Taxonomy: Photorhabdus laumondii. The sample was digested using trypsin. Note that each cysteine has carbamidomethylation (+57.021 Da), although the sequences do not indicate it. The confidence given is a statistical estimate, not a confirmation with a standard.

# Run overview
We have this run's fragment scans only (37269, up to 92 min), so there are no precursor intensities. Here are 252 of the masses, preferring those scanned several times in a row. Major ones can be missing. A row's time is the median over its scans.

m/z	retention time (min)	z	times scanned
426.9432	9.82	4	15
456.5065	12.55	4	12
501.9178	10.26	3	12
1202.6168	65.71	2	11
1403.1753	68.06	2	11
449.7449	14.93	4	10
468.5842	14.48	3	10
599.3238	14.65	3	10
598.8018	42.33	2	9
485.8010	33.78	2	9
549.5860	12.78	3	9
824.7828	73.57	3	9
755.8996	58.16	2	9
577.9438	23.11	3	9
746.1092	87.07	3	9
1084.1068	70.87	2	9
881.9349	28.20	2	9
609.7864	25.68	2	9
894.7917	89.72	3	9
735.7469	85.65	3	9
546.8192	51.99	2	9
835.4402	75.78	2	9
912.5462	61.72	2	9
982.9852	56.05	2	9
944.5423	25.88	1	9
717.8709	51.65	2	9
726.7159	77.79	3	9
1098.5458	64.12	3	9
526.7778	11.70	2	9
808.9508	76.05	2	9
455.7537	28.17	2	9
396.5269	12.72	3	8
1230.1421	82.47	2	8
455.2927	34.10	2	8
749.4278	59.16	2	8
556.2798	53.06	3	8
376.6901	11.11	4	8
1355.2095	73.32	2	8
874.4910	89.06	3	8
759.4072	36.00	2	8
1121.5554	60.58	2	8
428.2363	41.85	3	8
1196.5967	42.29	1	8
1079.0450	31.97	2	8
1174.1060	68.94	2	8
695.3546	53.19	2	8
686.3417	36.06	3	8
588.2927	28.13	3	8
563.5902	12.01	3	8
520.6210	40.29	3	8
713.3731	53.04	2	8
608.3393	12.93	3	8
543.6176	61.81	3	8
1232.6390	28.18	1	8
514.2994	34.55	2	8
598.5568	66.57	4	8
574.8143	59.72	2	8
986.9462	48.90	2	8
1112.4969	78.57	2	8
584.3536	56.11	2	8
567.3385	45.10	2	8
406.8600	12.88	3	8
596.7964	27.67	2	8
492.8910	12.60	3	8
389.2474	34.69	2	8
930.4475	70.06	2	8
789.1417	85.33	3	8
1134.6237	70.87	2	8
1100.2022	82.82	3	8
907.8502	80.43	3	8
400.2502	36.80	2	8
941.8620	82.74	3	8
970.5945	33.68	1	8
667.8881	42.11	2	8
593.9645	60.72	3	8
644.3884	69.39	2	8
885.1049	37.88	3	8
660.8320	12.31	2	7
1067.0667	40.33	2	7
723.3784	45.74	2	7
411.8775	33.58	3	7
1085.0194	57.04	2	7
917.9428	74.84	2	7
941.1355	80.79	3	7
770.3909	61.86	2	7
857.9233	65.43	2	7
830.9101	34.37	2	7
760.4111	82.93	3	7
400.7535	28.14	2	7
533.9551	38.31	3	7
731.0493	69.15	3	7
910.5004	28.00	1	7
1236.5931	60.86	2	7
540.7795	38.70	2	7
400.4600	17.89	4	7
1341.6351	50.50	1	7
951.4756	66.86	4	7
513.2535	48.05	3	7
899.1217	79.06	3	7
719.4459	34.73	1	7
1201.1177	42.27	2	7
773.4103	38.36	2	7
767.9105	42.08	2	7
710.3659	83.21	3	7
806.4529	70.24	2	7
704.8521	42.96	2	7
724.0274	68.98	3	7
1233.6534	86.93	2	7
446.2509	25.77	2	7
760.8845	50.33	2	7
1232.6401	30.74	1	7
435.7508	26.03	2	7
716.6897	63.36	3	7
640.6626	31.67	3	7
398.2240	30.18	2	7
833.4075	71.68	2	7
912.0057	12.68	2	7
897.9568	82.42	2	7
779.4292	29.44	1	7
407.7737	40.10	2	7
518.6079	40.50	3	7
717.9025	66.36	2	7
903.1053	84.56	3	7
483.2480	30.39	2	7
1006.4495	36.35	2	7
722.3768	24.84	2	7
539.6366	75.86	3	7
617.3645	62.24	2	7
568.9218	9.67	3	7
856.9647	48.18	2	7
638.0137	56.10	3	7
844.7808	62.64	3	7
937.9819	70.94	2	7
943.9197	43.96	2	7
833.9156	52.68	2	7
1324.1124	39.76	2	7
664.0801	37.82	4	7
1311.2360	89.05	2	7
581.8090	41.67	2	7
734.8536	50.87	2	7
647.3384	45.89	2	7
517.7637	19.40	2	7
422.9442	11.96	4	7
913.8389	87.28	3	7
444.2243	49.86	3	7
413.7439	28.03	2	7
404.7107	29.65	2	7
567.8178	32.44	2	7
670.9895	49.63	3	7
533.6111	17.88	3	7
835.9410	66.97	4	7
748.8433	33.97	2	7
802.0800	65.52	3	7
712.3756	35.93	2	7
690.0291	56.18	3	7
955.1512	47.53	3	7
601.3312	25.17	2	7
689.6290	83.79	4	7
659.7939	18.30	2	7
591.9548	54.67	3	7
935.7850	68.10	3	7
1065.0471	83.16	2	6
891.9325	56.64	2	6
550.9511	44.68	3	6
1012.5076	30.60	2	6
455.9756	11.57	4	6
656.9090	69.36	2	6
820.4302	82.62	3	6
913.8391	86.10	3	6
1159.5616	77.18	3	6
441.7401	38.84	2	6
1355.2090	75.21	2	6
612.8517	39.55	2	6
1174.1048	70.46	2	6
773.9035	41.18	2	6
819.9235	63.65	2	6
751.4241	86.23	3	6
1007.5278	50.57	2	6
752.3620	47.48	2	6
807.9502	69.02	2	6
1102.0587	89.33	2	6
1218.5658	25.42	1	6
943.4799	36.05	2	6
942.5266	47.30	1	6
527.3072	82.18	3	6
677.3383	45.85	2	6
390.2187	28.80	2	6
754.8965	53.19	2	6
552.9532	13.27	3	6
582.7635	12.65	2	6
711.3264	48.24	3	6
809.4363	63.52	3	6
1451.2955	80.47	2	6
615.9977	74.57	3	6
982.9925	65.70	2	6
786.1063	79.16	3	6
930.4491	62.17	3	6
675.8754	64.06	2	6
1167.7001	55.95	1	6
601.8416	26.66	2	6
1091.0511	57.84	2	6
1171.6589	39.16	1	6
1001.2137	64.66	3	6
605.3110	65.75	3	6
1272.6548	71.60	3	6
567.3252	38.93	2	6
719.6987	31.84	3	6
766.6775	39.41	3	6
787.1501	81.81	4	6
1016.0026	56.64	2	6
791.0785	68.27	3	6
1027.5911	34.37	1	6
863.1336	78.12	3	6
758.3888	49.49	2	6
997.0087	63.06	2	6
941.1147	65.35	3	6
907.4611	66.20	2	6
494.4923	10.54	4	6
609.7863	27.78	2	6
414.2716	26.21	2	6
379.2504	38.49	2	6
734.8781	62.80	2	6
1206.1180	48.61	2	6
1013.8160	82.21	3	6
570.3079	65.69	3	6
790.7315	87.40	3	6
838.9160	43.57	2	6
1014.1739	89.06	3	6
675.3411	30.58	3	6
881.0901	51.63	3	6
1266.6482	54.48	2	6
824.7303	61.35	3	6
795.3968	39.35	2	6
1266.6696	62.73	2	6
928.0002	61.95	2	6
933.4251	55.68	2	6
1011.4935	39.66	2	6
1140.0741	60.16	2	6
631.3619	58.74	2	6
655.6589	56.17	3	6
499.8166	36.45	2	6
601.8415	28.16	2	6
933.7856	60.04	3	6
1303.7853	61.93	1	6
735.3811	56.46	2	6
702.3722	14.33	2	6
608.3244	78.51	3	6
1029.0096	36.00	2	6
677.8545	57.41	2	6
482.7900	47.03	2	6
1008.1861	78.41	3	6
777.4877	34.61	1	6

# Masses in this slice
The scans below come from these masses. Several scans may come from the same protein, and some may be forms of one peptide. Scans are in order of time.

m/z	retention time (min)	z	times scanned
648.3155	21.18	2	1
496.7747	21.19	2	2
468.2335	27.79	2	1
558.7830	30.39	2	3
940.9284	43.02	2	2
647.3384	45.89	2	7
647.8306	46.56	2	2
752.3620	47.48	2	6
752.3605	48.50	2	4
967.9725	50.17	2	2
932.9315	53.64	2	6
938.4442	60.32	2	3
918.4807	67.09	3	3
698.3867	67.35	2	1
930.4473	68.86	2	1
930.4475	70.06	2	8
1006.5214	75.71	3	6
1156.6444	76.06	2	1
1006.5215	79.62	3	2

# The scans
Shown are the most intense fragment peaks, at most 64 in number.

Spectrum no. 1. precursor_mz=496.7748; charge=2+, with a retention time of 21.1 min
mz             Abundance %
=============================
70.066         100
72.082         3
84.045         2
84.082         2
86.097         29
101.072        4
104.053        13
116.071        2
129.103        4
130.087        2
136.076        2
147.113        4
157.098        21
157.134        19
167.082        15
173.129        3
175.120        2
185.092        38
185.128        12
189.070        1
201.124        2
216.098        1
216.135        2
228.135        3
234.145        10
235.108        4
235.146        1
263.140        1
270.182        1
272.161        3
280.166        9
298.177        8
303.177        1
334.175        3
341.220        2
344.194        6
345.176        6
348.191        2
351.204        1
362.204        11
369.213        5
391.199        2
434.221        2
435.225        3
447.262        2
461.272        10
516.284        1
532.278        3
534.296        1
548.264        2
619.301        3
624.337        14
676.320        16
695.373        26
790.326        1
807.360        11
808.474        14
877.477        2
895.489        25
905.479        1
Assignments:
147.11: y1
234.15: y2
362.20: y3
461.27: y4
624.34: y5
695.37: y6
348.19: y6++
895.49: y8
185.09: b2
298.18: b3
369.21: b4
532.28: b5
129.10: y1-H2O
130.09: y1-NH3
216.14: y2-H2O
344.19: y3-H2O
345.18: y3-NH3
877.48: y8-H2O
167.08: b2-H2O
280.17: b3-H2O
351.20: b4-H2O
157.10: a2
270.18: a3
341.22: a4
157.13: int LA-CO
173.13: int SL-CO
185.13: int LA
201.12: int SL
216.10: int QS
228.14: int VQ
235.11: int AY
235.15: int YV-CO
263.14: int YV
272.16: int SLA
334.18: int AYV
391.20: int YVQ
435.23: int SLAY
447.26: int LAYV
70.07: imm(P)
72.08: imm(V)
84.05: imm(Q-NH3)
84.08: imm(K-NH3)
86.10: imm(L/I)
101.07: imm(Q)
136.08: imm(Y)
Peptide call: PSLAYVQSK - near certain

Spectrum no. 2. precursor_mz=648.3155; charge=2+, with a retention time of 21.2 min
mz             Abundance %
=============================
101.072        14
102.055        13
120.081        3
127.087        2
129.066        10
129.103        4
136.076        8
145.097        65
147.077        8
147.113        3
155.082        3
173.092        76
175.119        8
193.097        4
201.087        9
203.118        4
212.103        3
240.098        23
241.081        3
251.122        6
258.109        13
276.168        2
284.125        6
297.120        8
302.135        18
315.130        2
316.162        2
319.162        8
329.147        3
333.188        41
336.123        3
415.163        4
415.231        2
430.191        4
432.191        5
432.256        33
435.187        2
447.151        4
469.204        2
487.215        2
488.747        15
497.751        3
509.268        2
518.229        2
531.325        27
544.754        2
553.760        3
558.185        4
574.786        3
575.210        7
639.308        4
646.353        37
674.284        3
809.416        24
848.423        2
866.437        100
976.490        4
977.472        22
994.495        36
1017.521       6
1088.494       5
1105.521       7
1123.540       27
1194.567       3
Assignments:
175.12: y1
276.17: y2
333.19: y3
432.26: y4
531.33: y5
646.35: y6
809.42: y7
866.44: y8
994.50: y9
497.75: y9++
1123.54: y10
1194.57: y11
173.09: b2
302.14: b3
430.19: b4
487.22: b5
316.16: y3-NH3
415.23: y4-NH3
848.42: y8-H2O
976.49: y9-H2O
977.47: y9-NH3
488.75: y9-H2O++
1105.52: y10-H2O
553.76: y10-NH3++
155.08: b2-H2O
284.13: b3-H2O
469.20: b5-H2O
145.10: a2
639.31: precursor-H2O++
201.09: int AE
240.10: int EQ-H2O
258.11: int EQ
297.12: int EQG-H2O
315.13: int EQG
329.15: int AEQ
336.12: int GYD
435.19: int GYDV
101.07: imm(Q)
102.06: imm(E)
136.08: imm(Y)
Peptide call: TAEQGYDVVGTR - near certain

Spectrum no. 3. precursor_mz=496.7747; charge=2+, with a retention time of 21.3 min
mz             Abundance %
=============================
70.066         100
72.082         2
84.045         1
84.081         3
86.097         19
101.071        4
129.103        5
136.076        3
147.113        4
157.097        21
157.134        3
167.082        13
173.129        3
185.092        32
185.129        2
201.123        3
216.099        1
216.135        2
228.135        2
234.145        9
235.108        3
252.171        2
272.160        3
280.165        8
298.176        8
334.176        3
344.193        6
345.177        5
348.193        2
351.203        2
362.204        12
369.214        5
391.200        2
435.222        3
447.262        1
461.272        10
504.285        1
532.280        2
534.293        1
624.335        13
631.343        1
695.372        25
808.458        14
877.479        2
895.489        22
The same precursor as scan 1 and at about the same time. Shared peaks include that scan's y1, y2, y3, y4, y5, y6, y6++ and y8.
Assignments:
147.11: y1
234.15: y2
362.20: y3
461.27: y4
624.34: y5
695.37: y6
348.19: y6++
808.46: y7
895.49: y8
185.09: b2
298.18: b3
369.21: b4
532.28: b5
631.34: b6
129.10: y1-H2O
216.14: y2-H2O
344.19: y3-H2O
345.18: y3-NH3
877.48: y8-H2O
167.08: b2-H2O
280.17: b3-H2O
351.20: b4-H2O
157.10: a2
504.29: a5
157.13: int LA-CO
173.13: int SL-CO
185.13: int LA
201.12: int SL
216.10: int QS
228.14: int VQ
235.11: int AY
272.16: int SLA
334.18: int AYV
391.20: int YVQ
435.22: int SLAY
447.26: int LAYV
70.07: imm(P)
72.08: imm(V)
84.05: imm(Q-NH3)
84.08: imm(K-NH3)
86.10: imm(L/I)
101.07: imm(Q)
136.08: imm(Y)
Peptide call: PSLAYVQSK - near certain

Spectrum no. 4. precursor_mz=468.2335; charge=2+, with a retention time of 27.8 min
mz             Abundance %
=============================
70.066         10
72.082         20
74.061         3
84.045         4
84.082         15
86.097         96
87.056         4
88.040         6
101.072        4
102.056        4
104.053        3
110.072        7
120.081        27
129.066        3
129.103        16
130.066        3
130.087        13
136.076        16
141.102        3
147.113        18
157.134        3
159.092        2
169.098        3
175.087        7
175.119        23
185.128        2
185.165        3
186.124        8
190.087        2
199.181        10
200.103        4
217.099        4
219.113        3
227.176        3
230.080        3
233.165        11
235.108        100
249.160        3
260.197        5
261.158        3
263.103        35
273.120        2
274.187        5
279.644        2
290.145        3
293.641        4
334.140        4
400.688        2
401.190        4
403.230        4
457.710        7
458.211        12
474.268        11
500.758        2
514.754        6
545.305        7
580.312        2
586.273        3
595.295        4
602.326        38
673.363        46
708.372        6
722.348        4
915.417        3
Assignments:
175.12: y1
290.15: y2
403.23: y3
474.27: y4
545.31: y5
602.33: y6
673.36: y7
263.10: b2
334.14: b3
273.12: y2-NH3
88.04: a1
235.11: a2
101.07: int AG-CO
129.07: int AG
157.13: int AL-CO
185.13: int AL
200.10: int AGA
219.11: int FA
86.10: imm(L/I)
120.08: imm(F)
Peptide call: DFAGAALDR - near certain

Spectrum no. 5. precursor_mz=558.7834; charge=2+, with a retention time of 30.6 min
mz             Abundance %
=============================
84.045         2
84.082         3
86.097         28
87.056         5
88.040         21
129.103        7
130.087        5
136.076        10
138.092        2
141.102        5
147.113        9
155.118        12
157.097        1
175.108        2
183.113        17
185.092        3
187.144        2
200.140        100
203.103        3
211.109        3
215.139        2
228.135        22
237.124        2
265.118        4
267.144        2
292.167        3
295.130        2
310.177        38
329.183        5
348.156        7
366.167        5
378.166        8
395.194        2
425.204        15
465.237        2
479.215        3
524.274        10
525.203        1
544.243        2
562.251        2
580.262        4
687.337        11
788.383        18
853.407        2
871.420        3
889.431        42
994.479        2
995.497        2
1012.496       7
Assignments:
147.11: y1
310.18: y2
425.20: y3
524.27: y4
687.34: y5
788.38: y6
889.43: y7
228.14: b2
329.18: b3
129.10: y1-H2O
130.09: y1-NH3
292.17: y2-H2O
871.42: y7-H2O
211.11: b2-NH3
87.06: a1
200.14: a2
175.11: int TT-CO
185.09: int TT-H2O
187.14: int LT-CO
203.10: int TT
215.14: int LT
237.12: int TY-CO
265.12: int TY
348.16: int TTY-H2O
366.17: int TTY
378.17: int YVD
465.24: int TTYV
479.22: int TYVD
84.08: imm(K-NH3)
86.10: imm(L/I)
88.04: imm(D)
136.08: imm(Y)
Peptide call: NLTTYVDYK - near certain

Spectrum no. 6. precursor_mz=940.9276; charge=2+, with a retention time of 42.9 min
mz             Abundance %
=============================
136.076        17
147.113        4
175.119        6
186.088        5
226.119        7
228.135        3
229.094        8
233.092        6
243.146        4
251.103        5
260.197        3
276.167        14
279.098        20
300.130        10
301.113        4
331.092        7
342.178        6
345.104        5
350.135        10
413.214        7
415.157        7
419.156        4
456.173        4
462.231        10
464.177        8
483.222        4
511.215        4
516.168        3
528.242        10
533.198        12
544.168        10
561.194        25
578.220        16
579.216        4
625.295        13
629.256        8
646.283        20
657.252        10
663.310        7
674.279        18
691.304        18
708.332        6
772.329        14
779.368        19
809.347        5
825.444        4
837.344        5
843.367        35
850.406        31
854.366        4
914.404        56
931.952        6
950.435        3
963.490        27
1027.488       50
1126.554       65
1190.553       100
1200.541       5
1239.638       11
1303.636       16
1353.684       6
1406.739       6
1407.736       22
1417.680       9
Assignments:
175.12: y1
276.17: y2
462.23: y4
625.30: y5
772.33: y6
843.37: y7
914.40: y8
1027.49: y9
1190.55: y10
1303.64: y11
1417.68: y12
279.10: b2
350.14: b3
464.18: b4
578.22: b5
691.30: b6
854.37: b7
708.33: y6-CH4SO
779.37: y7-CH4SO
850.41: y8-CH4SO
963.49: y9-CH4SO
1126.55: y10-CH4SO
1239.64: y11-CH4SO
1353.68: y12-CH4SO
561.19: b5-NH3
674.28: b6-NH3
837.34: b7-NH3
950.44: b8-NH3
251.10: a2
663.31: a6
186.09: int AN
228.14: int NI
229.09: int NN
300.13: int ANN
301.11: int DAN
342.18: int NNI
413.21: int ANNI
415.16: int DANN
136.08: imm(Y)
579.22: b5 M+1
Peptide call: YDANNIYLAAM(ox)YGETR - near certain

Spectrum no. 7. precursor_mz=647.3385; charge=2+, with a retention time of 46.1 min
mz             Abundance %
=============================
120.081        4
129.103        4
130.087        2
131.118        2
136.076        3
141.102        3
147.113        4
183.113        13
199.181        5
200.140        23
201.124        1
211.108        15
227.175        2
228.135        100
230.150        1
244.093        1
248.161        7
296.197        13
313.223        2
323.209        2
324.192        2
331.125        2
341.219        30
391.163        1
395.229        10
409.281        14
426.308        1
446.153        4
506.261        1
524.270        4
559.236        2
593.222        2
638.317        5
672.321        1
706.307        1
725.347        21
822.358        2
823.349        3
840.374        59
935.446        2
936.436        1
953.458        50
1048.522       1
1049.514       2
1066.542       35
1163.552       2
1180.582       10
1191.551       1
Assignments:
147.11: y1
248.16: y2
395.23: y3
524.27: y4
638.32: y5
725.35: y6
840.37: y7
953.46: y8
1066.54: y9
1180.58: y10
228.14: b2
341.22: b3
129.10: y1-H2O
130.09: y1-NH3
230.15: y2-H2O
506.26: y4-H2O
822.36: y7-H2O
823.35: y7-NH3
935.45: y8-H2O
936.44: y8-NH3
1049.51: y9-NH3
1163.55: y10-NH3
211.11: b2-NH3
323.21: b3-H2O
324.19: b3-NH3
200.14: a2
313.22: a3
199.18: int LL-CO
227.18: int LL
244.09: int NE
331.13: int SNE
391.16: int NEF
446.15: int DSNE
120.08: imm(F)
Peptide call: INLLDSNEFTK - near certain

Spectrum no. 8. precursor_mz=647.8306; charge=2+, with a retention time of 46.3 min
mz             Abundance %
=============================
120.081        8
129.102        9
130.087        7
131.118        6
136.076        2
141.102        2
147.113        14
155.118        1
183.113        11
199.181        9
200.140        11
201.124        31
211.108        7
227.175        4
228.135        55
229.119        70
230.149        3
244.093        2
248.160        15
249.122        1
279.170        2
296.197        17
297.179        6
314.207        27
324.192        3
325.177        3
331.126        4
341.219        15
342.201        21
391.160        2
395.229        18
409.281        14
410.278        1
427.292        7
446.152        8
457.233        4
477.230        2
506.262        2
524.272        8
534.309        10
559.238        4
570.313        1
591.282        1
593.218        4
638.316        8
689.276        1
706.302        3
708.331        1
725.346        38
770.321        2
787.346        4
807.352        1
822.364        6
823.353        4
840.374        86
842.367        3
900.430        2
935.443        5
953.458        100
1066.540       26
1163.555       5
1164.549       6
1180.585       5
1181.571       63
Against scan 7, the neutral mass is about 0.98 Da heavier. Shared peaks include that scan's y2, y3, y4, y5, y6, y7, y8 and y9. Shifted by that mass: that scan's b2 to 229.12, b3 to 342.20, y10 to 1181.57.
Assignments:
147.11: y1
248.16: y2
395.23: y3
524.27: y4
638.32: y5
725.35: y6
840.37: y7
953.46: y8
477.23: y8++
1066.54: y9
1181.57: y10
591.28: y10++
229.12: b2
342.20: b3
570.31: b5
900.43: b8
129.10: y1-H2O
130.09: y1-NH3
230.15: y2-H2O
506.26: y4-H2O
822.36: y7-H2O
823.35: y7-NH3
935.44: y8-H2O
1163.56: y10-H2O
1164.55: y10-NH3
211.11: b2-H2O
324.19: b3-H2O
325.18: b3-NH3
201.12: a2
314.21: a3
199.18: int LL-CO
227.18: int LL
244.09: int NE
249.12: int FT
331.13: int SNE
391.16: int NEF
446.15: int DSNE
457.23: int N(deam)LLD
120.08: imm(F)
Peptide call: IN(deam)LLDSNEFTK - near certain

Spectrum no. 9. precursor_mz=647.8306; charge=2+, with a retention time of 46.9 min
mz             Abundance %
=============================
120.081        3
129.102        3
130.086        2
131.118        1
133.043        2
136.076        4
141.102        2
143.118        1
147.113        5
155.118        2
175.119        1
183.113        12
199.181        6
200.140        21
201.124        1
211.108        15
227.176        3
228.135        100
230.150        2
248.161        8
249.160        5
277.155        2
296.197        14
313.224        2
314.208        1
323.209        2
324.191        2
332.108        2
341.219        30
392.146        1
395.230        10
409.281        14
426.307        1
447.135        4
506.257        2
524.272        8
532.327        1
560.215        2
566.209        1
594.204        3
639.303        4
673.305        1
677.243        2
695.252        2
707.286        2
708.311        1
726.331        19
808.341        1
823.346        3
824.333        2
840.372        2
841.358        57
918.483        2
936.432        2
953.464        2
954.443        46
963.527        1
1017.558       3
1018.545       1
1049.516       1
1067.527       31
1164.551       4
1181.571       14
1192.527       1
The same precursor as scan 8. A modification may sit on another residue here, which would move the fragments between the two sites. Shared peaks include that scan's y1, y2, y3, y4 and y10.
Assignments:
147.11: y1
248.16: y2
395.23: y3
524.27: y4
639.30: y5
726.33: y6
841.36: y7
954.44: y8
1067.53: y9
1181.57: y10
228.14: b2
341.22: b3
129.10: y1-H2O
130.09: y1-NH3
230.15: y2-H2O
506.26: y4-H2O
823.35: y7-H2O
824.33: y7-NH3
936.43: y8-H2O
1049.52: y9-H2O
1164.55: y10-NH3
211.11: b2-NH3
323.21: b3-H2O
324.19: b3-NH3
200.14: a2
313.22: a3
199.18: int LL-CO
227.18: int LL
332.11: int SN(deam)E
392.15: int N(deam)EF
447.14: int DSN(deam)E
120.08: imm(F)
Peptide call: INLLDSN(deam)EFTK - near certain

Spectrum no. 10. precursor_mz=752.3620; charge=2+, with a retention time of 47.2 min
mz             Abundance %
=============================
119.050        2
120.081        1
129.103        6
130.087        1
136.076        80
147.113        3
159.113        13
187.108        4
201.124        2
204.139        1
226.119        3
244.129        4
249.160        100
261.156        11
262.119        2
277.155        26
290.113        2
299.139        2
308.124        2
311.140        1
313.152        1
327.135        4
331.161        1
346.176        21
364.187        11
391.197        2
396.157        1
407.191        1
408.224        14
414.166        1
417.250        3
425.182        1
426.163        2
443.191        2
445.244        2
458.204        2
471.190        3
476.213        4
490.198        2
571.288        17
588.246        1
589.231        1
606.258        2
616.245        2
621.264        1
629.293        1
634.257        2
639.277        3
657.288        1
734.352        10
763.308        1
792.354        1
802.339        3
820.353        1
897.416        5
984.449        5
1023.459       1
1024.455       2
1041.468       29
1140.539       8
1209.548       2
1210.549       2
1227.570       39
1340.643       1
Assignments:
147.11: y1
261.16: y2
408.22: y3
571.29: y4
734.35: y5
897.42: y6
984.45: y7
1041.47: y8
1140.54: y9
1227.57: y10
1340.64: y11
277.16: b2
364.19: b3
129.10: y1-H2O
130.09: y1-NH3
244.13: y2-NH3
391.20: y3-NH3
1023.46: y8-H2O
1209.55: y10-H2O
1210.55: y10-NH3
346.18: b3-H2O
445.24: b4-H2O
249.16: a2
159.11: int SV-CO
187.11: int SV
201.12: int IS
262.12: int FN
290.11: int GSY-H2O
299.14: int YY-CO
308.12: int GSY
311.14: int YF
327.14: int YY
331.16: int SVGS
396.16: int SYY-H2O
407.19: int VGSY
414.17: int SYY
425.18: int YFN
471.19: int GSYY
490.20: int YYY
588.25: int YYFN
120.08: imm(F)
136.08: imm(Y)
Peptide call: YISVGSYYYFNK - near certain

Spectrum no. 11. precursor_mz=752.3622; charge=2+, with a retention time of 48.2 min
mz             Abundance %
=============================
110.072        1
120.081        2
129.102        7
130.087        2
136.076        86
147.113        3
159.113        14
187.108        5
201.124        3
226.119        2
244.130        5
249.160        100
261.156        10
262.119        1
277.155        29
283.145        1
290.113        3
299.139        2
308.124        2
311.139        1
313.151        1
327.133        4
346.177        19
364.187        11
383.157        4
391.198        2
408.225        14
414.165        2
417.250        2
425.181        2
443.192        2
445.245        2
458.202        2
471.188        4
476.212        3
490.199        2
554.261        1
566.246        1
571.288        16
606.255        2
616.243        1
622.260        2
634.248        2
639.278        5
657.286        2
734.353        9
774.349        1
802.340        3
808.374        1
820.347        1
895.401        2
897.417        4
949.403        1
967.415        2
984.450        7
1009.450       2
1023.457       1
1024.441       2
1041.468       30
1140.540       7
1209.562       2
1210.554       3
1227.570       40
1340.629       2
The same precursor as scan 10. Recurring here: that scan's y3, y4, y5, y6, y7, y8, y9 and y10.
Assignments:
147.11: y1
261.16: y2
408.23: y3
571.29: y4
734.35: y5
897.42: y6
984.45: y7
1041.47: y8
1140.54: y9
1227.57: y10
277.16: b2
364.19: b3
129.10: y1-H2O
130.09: y1-NH3
244.13: y2-NH3
391.20: y3-NH3
554.26: y4-NH3
967.42: y7-NH3
1023.46: y8-H2O
1024.44: y8-NH3
1209.56: y10-H2O
1210.55: y10-NH3
346.18: b3-H2O
445.25: b4-H2O
249.16: a2
159.11: int SV-CO
187.11: int SV
201.12: int IS
262.12: int FN
283.15: int YF-CO
290.11: int GSY-H2O
299.14: int YY-CO
308.12: int GSY
311.14: int YF
327.13: int YY
414.17: int SYY
425.18: int YFN
471.19: int GSYY
490.20: int YYY
120.08: imm(F)
136.08: imm(Y)
Peptide call: YISVGSYYYFNK - near certain

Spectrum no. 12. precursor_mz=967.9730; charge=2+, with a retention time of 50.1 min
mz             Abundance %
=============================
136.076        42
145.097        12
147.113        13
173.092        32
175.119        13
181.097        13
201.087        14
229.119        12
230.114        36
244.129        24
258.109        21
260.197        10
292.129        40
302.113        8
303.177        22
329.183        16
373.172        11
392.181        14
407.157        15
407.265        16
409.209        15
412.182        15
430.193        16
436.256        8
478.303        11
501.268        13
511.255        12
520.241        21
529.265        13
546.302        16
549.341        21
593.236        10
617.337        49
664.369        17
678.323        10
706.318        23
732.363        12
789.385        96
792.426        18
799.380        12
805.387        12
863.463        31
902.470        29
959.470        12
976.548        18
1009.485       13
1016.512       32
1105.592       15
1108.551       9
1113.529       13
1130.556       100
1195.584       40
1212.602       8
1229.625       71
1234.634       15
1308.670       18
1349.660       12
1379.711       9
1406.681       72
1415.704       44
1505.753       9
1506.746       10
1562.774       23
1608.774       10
Assignments:
147.11: y1
260.20: y2
407.27: y3
478.30: y4
549.34: y5
664.37: y6
792.43: y7
863.46: y8
976.55: y9
1105.59: y10
1234.63: y11
1349.66: y12
1406.68: y13
1505.75: y14
1562.77: y15
173.09: b2
244.13: b3
373.17: b4
430.19: b5
529.27: b6
412.18: b5-H2O
511.26: b6-H2O
145.10: a2
501.27: a6
258.11: int AEG
1506.75: y14 M+1
Peptide call: TAAEGVGDEELAQDAAFLK - near certain

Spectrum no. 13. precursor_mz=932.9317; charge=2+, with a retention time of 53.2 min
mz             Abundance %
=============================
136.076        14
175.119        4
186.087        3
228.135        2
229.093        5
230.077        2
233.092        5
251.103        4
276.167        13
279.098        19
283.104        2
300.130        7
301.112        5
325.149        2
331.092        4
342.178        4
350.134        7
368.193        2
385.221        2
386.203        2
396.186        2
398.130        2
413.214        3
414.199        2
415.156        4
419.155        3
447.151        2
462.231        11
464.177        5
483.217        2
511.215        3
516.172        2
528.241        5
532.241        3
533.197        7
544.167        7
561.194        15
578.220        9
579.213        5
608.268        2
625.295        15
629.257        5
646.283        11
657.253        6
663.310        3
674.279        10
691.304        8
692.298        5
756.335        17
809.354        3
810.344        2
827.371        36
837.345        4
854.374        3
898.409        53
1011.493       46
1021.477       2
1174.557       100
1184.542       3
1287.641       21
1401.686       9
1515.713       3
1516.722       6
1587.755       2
Relative to scan 6, this peptide measures about 15.99 Da lighter. The peaks in common include that scan's b4, b5, b6, b7, y1, y2, y4 and y5. Moved by the same mass: scan 6's y6 to 756.34, y7 to 827.37, y8 to 898.41, y9 to 1011.49, y10 to 1174.56.
Assignments:
175.12: y1
276.17: y2
462.23: y4
625.30: y5
756.34: y6
827.37: y7
898.41: y8
1011.49: y9
1174.56: y10
1287.64: y11
1401.69: y12
1515.71: y13
279.10: b2
350.13: b3
464.18: b4
578.22: b5
691.30: b6
854.37: b7
608.27: y5-NH3
809.35: y7-H2O
810.34: y7-NH3
447.15: b4-NH3
561.19: b5-NH3
674.28: b6-NH3
837.35: b7-NH3
251.10: a2
663.31: a6
186.09: int AN
228.14: int NI
229.09: int NN
300.13: int ANN
301.11: int DAN
342.18: int NNI
413.21: int ANNI
415.16: int DANN
136.08: imm(Y)
692.30: b6 M+1
1516.72: y13 M+1
Peptide call: YDANNIYLAAMYGETR - near certain

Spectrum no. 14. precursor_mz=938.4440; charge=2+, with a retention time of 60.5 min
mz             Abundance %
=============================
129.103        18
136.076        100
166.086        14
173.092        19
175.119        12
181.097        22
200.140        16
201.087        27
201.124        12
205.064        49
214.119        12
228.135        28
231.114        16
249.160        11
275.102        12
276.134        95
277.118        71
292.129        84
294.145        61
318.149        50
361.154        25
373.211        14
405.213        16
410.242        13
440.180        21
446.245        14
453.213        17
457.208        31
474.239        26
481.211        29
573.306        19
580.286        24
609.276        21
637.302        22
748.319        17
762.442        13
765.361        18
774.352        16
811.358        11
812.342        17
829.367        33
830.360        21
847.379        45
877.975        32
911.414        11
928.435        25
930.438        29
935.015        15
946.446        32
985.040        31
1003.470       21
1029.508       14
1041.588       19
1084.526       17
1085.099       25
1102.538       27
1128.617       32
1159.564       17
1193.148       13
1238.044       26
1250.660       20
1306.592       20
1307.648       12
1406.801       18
Assignments:
166.09: y1
294.15: y2
457.21: y3
774.35: y6
930.44: y8
1029.51: y9
173.09: b2
748.32: b8
847.38: b9
946.45: b10
1003.47: b11
1102.54: b12
1159.56: b13
1306.59: b14
276.13: y2-H2O
277.12: y2-NH3
440.18: y3-NH3
829.37: b9-H2O
830.36: b9-NH3
928.44: b10-H2O
1084.53: b12-H2O
205.06: int GM(ox)
214.12: int NV
292.13: int YQ
318.15: int GM(ox)I
361.15: int GVGM(ox)
405.21: int IYQ
481.21: int GM(ox)IY
136.08: imm(Y)
Peptide call: ATGTSTDNVVGVGM(ox)IYQF - near certain

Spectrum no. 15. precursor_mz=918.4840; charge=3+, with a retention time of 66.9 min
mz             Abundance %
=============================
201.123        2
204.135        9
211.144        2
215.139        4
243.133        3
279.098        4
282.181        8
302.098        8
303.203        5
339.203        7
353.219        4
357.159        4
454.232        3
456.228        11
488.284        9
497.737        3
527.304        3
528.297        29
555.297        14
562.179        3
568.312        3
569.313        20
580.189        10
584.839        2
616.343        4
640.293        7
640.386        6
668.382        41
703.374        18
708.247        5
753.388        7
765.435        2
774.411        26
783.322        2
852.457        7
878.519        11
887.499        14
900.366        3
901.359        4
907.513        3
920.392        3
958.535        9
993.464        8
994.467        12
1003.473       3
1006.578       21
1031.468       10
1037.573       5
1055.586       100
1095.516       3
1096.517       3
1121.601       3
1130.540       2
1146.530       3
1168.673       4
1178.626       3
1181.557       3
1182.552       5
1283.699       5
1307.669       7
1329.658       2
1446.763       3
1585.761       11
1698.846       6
Assignments: -
Peptide call: none found

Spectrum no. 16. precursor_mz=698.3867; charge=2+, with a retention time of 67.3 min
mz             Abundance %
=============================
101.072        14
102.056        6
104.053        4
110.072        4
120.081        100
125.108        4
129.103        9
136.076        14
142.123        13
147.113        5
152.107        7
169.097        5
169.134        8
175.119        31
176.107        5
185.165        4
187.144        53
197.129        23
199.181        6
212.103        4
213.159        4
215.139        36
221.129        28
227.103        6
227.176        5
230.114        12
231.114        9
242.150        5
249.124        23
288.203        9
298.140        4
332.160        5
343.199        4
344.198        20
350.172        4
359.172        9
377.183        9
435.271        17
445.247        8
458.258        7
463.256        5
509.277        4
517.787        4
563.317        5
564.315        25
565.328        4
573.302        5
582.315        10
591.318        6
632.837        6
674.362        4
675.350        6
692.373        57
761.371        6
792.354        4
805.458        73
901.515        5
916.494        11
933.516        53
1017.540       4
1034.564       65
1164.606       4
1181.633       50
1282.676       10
Assignments:
175.12: y1
288.20: y2
435.27: y3
564.32: y4
692.37: y5
805.46: y6
933.52: y7
1034.56: y8
517.79: y8++
1181.63: y9
1282.68: y10
215.14: b2
463.26: b4
591.32: b5
674.36: y5-H2O
675.35: y5-NH3
916.49: y7-NH3
458.26: y7-H2O++
1017.54: y8-NH3
509.28: y8-NH3++
1164.61: y9-NH3
582.32: y9-H2O++
632.84: y10-H2O++
197.13: b2-H2O
344.20: b3-H2O
445.25: b4-H2O
573.30: b5-H2O
187.14: a2
563.32: a5
212.10: int TQ-H2O
221.13: int TF-CO
230.11: int TQ
231.11: int TF-H2O
242.15: int QL
249.12: int TF
332.16: int TFT-H2O
343.20: int TQL
350.17: int TFT
359.17: int FTQ-H2O
377.18: int FTQ
101.07: imm(Q)
102.06: imm(E)
120.08: imm(F)
565.33: y4 M+1
Peptide call: LTFTQLQEFIR - near certain

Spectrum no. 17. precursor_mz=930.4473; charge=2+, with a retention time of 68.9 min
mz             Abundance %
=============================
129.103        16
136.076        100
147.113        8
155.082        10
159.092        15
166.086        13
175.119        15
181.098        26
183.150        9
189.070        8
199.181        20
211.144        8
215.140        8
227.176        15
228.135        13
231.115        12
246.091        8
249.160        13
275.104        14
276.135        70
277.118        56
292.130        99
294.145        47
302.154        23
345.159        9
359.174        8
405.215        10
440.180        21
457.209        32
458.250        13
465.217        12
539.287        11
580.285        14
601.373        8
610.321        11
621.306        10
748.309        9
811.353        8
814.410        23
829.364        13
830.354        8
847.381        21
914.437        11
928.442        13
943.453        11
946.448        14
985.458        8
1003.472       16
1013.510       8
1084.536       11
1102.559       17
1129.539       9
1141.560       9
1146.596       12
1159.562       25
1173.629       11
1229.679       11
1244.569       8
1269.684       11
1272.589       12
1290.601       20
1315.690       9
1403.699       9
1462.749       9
Relative to scan 14, this peptide measures about 15.99 Da lighter. The peaks in common include scan 14's b8, b9, b10, b11, b13, y1, y2 and y3. Moved by the same mass: scan 14's b14 to 1290.60, y8 to 914.44, y9 to 1013.51.
Assignments:
166.09: y1
294.15: y2
457.21: y3
914.44: y8
1013.51: y9
748.31: b8
847.38: b9
946.45: b10
1003.47: b11
1159.56: b13
1290.60: b14
276.14: y2-H2O
277.12: y2-NH3
440.18: y3-NH3
155.08: b2-H2O
829.36: b9-H2O
830.35: b9-NH3
928.44: b10-H2O
985.46: b11-H2O
1084.54: b12-H2O
1141.56: b13-H2O
1272.59: b14-H2O
189.07: int GM
292.13: int YQ
302.15: int GMI
345.16: int GVGM
405.22: int IYQ
465.22: int GMIY
136.08: imm(Y)
Peptide call: ATGTSTDNVVGVGMIYQF - near certain

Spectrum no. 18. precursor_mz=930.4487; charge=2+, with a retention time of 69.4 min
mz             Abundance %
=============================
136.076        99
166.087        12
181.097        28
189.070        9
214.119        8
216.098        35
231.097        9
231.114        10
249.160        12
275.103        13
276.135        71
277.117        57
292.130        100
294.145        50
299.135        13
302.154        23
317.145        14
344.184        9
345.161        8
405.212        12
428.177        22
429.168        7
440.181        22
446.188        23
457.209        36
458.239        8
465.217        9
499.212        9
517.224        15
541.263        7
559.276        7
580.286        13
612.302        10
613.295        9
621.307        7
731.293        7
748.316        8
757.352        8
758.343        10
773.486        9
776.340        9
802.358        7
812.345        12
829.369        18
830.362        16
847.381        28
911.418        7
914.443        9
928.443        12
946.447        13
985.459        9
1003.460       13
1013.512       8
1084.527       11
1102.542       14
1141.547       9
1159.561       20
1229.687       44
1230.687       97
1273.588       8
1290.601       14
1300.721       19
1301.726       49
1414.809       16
Same precursor as scan 17. Recurring here: that scan's b11, b13, b14, y1, y2, y3, y8 and y9.
Assignments:
166.09: y1
294.15: y2
457.21: y3
914.44: y8
1013.51: y9
748.32: b8
847.38: b9
946.45: b10
1003.46: b11
1102.54: b12
1159.56: b13
1290.60: b14
276.14: y2-H2O
277.12: y2-NH3
440.18: y3-NH3
731.29: b8-NH3
829.37: b9-H2O
830.36: b9-NH3
928.44: b10-H2O
985.46: b11-H2O
1084.53: b12-H2O
1141.55: b13-H2O
1273.59: b14-NH3
214.12: int GVG
302.15: int GMI
345.16: int GVGM
405.21: int IYQ
465.22: int GMIY
136.08: imm(Y)
Peptide call: ATGTSTDNVVGVGMIYQF - near certain
Looks chimeric with: TNTEIAPMVEGIELTLK/2 at m/z 930.00, with b2 216.10, b3 317.15, b4 446.19, b5 559.28, y7 773.49, y11 1229.69, y12 1300.72

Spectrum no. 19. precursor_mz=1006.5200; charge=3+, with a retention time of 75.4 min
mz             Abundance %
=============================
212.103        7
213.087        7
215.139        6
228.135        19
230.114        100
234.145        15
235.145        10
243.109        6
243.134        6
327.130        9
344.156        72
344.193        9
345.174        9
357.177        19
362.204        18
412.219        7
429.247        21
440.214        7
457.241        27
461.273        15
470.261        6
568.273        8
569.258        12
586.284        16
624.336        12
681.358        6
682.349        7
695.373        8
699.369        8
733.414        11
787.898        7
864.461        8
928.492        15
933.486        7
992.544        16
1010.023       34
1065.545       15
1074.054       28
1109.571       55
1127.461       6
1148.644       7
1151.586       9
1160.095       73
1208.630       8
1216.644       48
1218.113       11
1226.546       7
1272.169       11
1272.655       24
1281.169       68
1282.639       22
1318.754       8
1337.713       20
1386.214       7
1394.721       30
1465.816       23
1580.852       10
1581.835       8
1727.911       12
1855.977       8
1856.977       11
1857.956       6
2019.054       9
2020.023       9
Against scan 1, this peptide measures about 2025.00 Da heavier. Shared peaks include scan 1's y2, y3, y4, y5 and y6.
Assignments:
234.15: y2
362.20: y3
461.27: y4
624.34: y5
695.37: y6
992.54: y9
1148.64: y10
1318.75: y12
1465.82: y13
733.41: y13++
1580.85: y14
1727.91: y15
864.46: y15++
1855.98: y16
928.49: y16++
2019.05: y17
1010.02: y17++
1074.05: y18++
1109.57: y19++
1160.10: y20++
1216.64: y21++
1281.17: y22++
1394.72: y24++
230.11: b2
344.16: b3
457.24: b4
586.28: b5
699.37: b6
344.19: y3-H2O
345.17: y3-NH3
1065.55: y18-NH3++
1151.59: y20-NH3++
1386.21: y24-NH3++
212.10: b2-H2O
213.09: b2-NH3
327.13: b3-NH3
440.21: b4-NH3
568.27: b5-H2O
569.26: b5-NH3
681.36: b6-H2O
682.35: b6-NH3
429.25: a4
215.14: int LT
228.14: int NI
243.11: int QN
243.13: int IE
357.18: int NIE
470.26: int NIEL
1581.84: y14 M+1
1856.98: y16 M+1
1857.96: y16 M+2
Peptide call: TQNIELTAQYQFDFGLRPSLAYVQSK - near certain

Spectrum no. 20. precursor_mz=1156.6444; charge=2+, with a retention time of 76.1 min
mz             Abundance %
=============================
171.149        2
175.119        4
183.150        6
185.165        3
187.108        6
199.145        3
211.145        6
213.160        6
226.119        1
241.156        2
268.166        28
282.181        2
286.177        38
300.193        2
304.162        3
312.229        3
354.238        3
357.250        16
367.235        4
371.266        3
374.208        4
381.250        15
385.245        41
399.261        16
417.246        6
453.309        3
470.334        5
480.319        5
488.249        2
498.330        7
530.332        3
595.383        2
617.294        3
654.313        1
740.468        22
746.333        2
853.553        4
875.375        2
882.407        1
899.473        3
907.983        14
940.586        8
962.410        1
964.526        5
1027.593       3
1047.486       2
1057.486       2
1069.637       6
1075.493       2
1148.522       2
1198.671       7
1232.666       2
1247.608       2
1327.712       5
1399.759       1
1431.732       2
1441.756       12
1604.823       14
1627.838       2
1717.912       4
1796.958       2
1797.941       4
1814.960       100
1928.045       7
Assignments:
175.12: y1
304.16: y2
417.25: y3
530.33: y4
740.47: y6
853.55: y7
940.59: y8
1069.64: y9
1198.67: y10
1327.71: y11
1441.76: y12
1604.82: y13
1717.91: y14
1814.96: y15
907.98: y15++
1928.05: y16
964.53: y16++
187.11: b2
286.18: b3
385.25: b4
498.33: b5
595.38: b6
1796.96: y15-H2O
1797.94: y15-NH3
899.47: y15-NH3++
268.17: b3-H2O
367.24: b4-H2O
480.32: b5-H2O
357.25: a4
470.33: a5
171.15: int VV-CO
183.15: int IP-CO
185.17: int VI-CO
199.15: int VV
211.15: int IP
213.16: int VI
312.23: int VVI
374.21: int PIY
399.26: int SVVI
488.25: int PIYN
617.29: int PIYNE
746.33: int PIYNEE
Peptide call: VSVVIPIYNEEESLPLLLER - near certain

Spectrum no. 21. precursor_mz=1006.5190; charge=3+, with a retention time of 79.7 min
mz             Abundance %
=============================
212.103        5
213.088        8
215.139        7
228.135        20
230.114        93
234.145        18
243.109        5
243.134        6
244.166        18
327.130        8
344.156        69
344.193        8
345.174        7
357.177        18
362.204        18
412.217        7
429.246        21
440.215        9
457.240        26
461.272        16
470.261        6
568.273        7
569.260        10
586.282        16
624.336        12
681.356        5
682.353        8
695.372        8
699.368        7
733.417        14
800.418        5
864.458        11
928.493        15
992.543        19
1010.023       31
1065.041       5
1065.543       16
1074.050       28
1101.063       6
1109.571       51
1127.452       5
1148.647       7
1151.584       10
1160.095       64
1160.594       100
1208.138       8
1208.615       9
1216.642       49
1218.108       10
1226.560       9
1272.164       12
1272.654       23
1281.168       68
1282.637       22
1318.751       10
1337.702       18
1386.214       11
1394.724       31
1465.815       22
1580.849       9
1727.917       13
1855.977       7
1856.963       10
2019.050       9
Same precursor as scan 19, but 4 min later. The peaks in common include scan 19's y17, y17++, y18++, y19++, y20++, y21++, y22++ and y24++.
Assignments:
234.15: y2
362.20: y3
461.27: y4
624.34: y5
695.37: y6
992.54: y9
1148.65: y10
1318.75: y12
1465.82: y13
733.42: y13++
1580.85: y14
1727.92: y15
864.46: y15++
1855.98: y16
928.49: y16++
2019.05: y17
1010.02: y17++
1074.05: y18++
1109.57: y19++
1160.10: y20++
1216.64: y21++
1281.17: y22++
1337.70: y23++
1394.72: y24++
230.11: b2
344.16: b3
457.24: b4
586.28: b5
699.37: b6
800.42: b7
344.19: y3-H2O
345.17: y3-NH3
1065.04: y18-H2O++
1065.54: y18-NH3++
1101.06: y19-NH3++
1151.58: y20-NH3++
1272.16: y22-H2O++
1386.21: y24-NH3++
212.10: b2-H2O
213.09: b2-NH3
327.13: b3-NH3
440.22: b4-NH3
568.27: b5-H2O
569.26: b5-NH3
681.36: b6-H2O
429.25: a4
215.14: int LT
228.14: int NI
243.11: int QN
243.13: int IE
357.18: int NIE
470.26: int NIEL
1160.59: y20++ M+1
1272.65: y22-H2O++ M+1
1856.96: y16 M+1
Peptide call: TQNIELTAQYQFDFGLRPSLAYVQSK - near certain

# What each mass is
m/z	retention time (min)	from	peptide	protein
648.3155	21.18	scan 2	TAEQGYDVVGTR	arnC
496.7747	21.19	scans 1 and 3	PSLAYVQSK	ompC
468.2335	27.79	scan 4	DFAGAALDR	Ribonuclease G (A0A6L9JPX8)
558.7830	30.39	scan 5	NLTTYVDYK	ompC
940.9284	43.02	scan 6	YDANNIYLAAM(ox)YGETR	ompC
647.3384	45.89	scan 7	INLLDSNEFTK	ompC
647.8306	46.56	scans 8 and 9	INLLDSN(deam)EFTK	ompC
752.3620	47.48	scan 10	YISVGSYYYFNK	ompC
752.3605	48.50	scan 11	YISVGSYYYFNK	ompC
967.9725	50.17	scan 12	TAAEGVGDEELAQDAAFLK	Ribonuclease G (A0A6L9JPX8)
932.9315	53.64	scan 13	YDANNIYLAAMYGETR	ompC
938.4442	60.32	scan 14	ATGTSTDNVVGVGM(ox)IYQF	ompC
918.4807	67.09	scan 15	unknown	-
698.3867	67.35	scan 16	LTFTQLQEFIR	Ribonuclease G (A0A6L9JPX8)
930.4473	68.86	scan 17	ATGTSTDNVVGVGMIYQF	ompC
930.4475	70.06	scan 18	ATGTSTDNVVGVGMIYQF	ompC
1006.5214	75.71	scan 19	TQNIELTAQYQFDFGLRPSLAYVQSK	ompC
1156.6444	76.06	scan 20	VSVVIPIYNEEESLPLLLER	arnC
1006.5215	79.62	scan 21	TQNIELTAQYQFDFGLRPSLAYVQSK	ompC

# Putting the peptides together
- Scans 1, 3, 5, 6, 7, 8, 9, 10, 11, 13, 14, 17, 18, 19 and 21: 7 peptides of Porin OmpC (ompC, A0A6L9JEQ6). These scans cover residues 257-272, 293-318 and 338-387 of its 387 residues.
- Scans 2 and 20: 2 peptides of Undecaprenyl-phosphate 4-deoxy-4-formamido-L-arabinose transferase (arnC, Q7N3Q6). These scans cover residues 9-28 and 115-126 of its 325 residues.
- Scans 4, 12 and 16: 3 peptides of Ribonuclease G (GPY51_21845, A0A6L9JPX8). These scans cover residues 172-190, 222-230 and 237-247 of its 489 residues.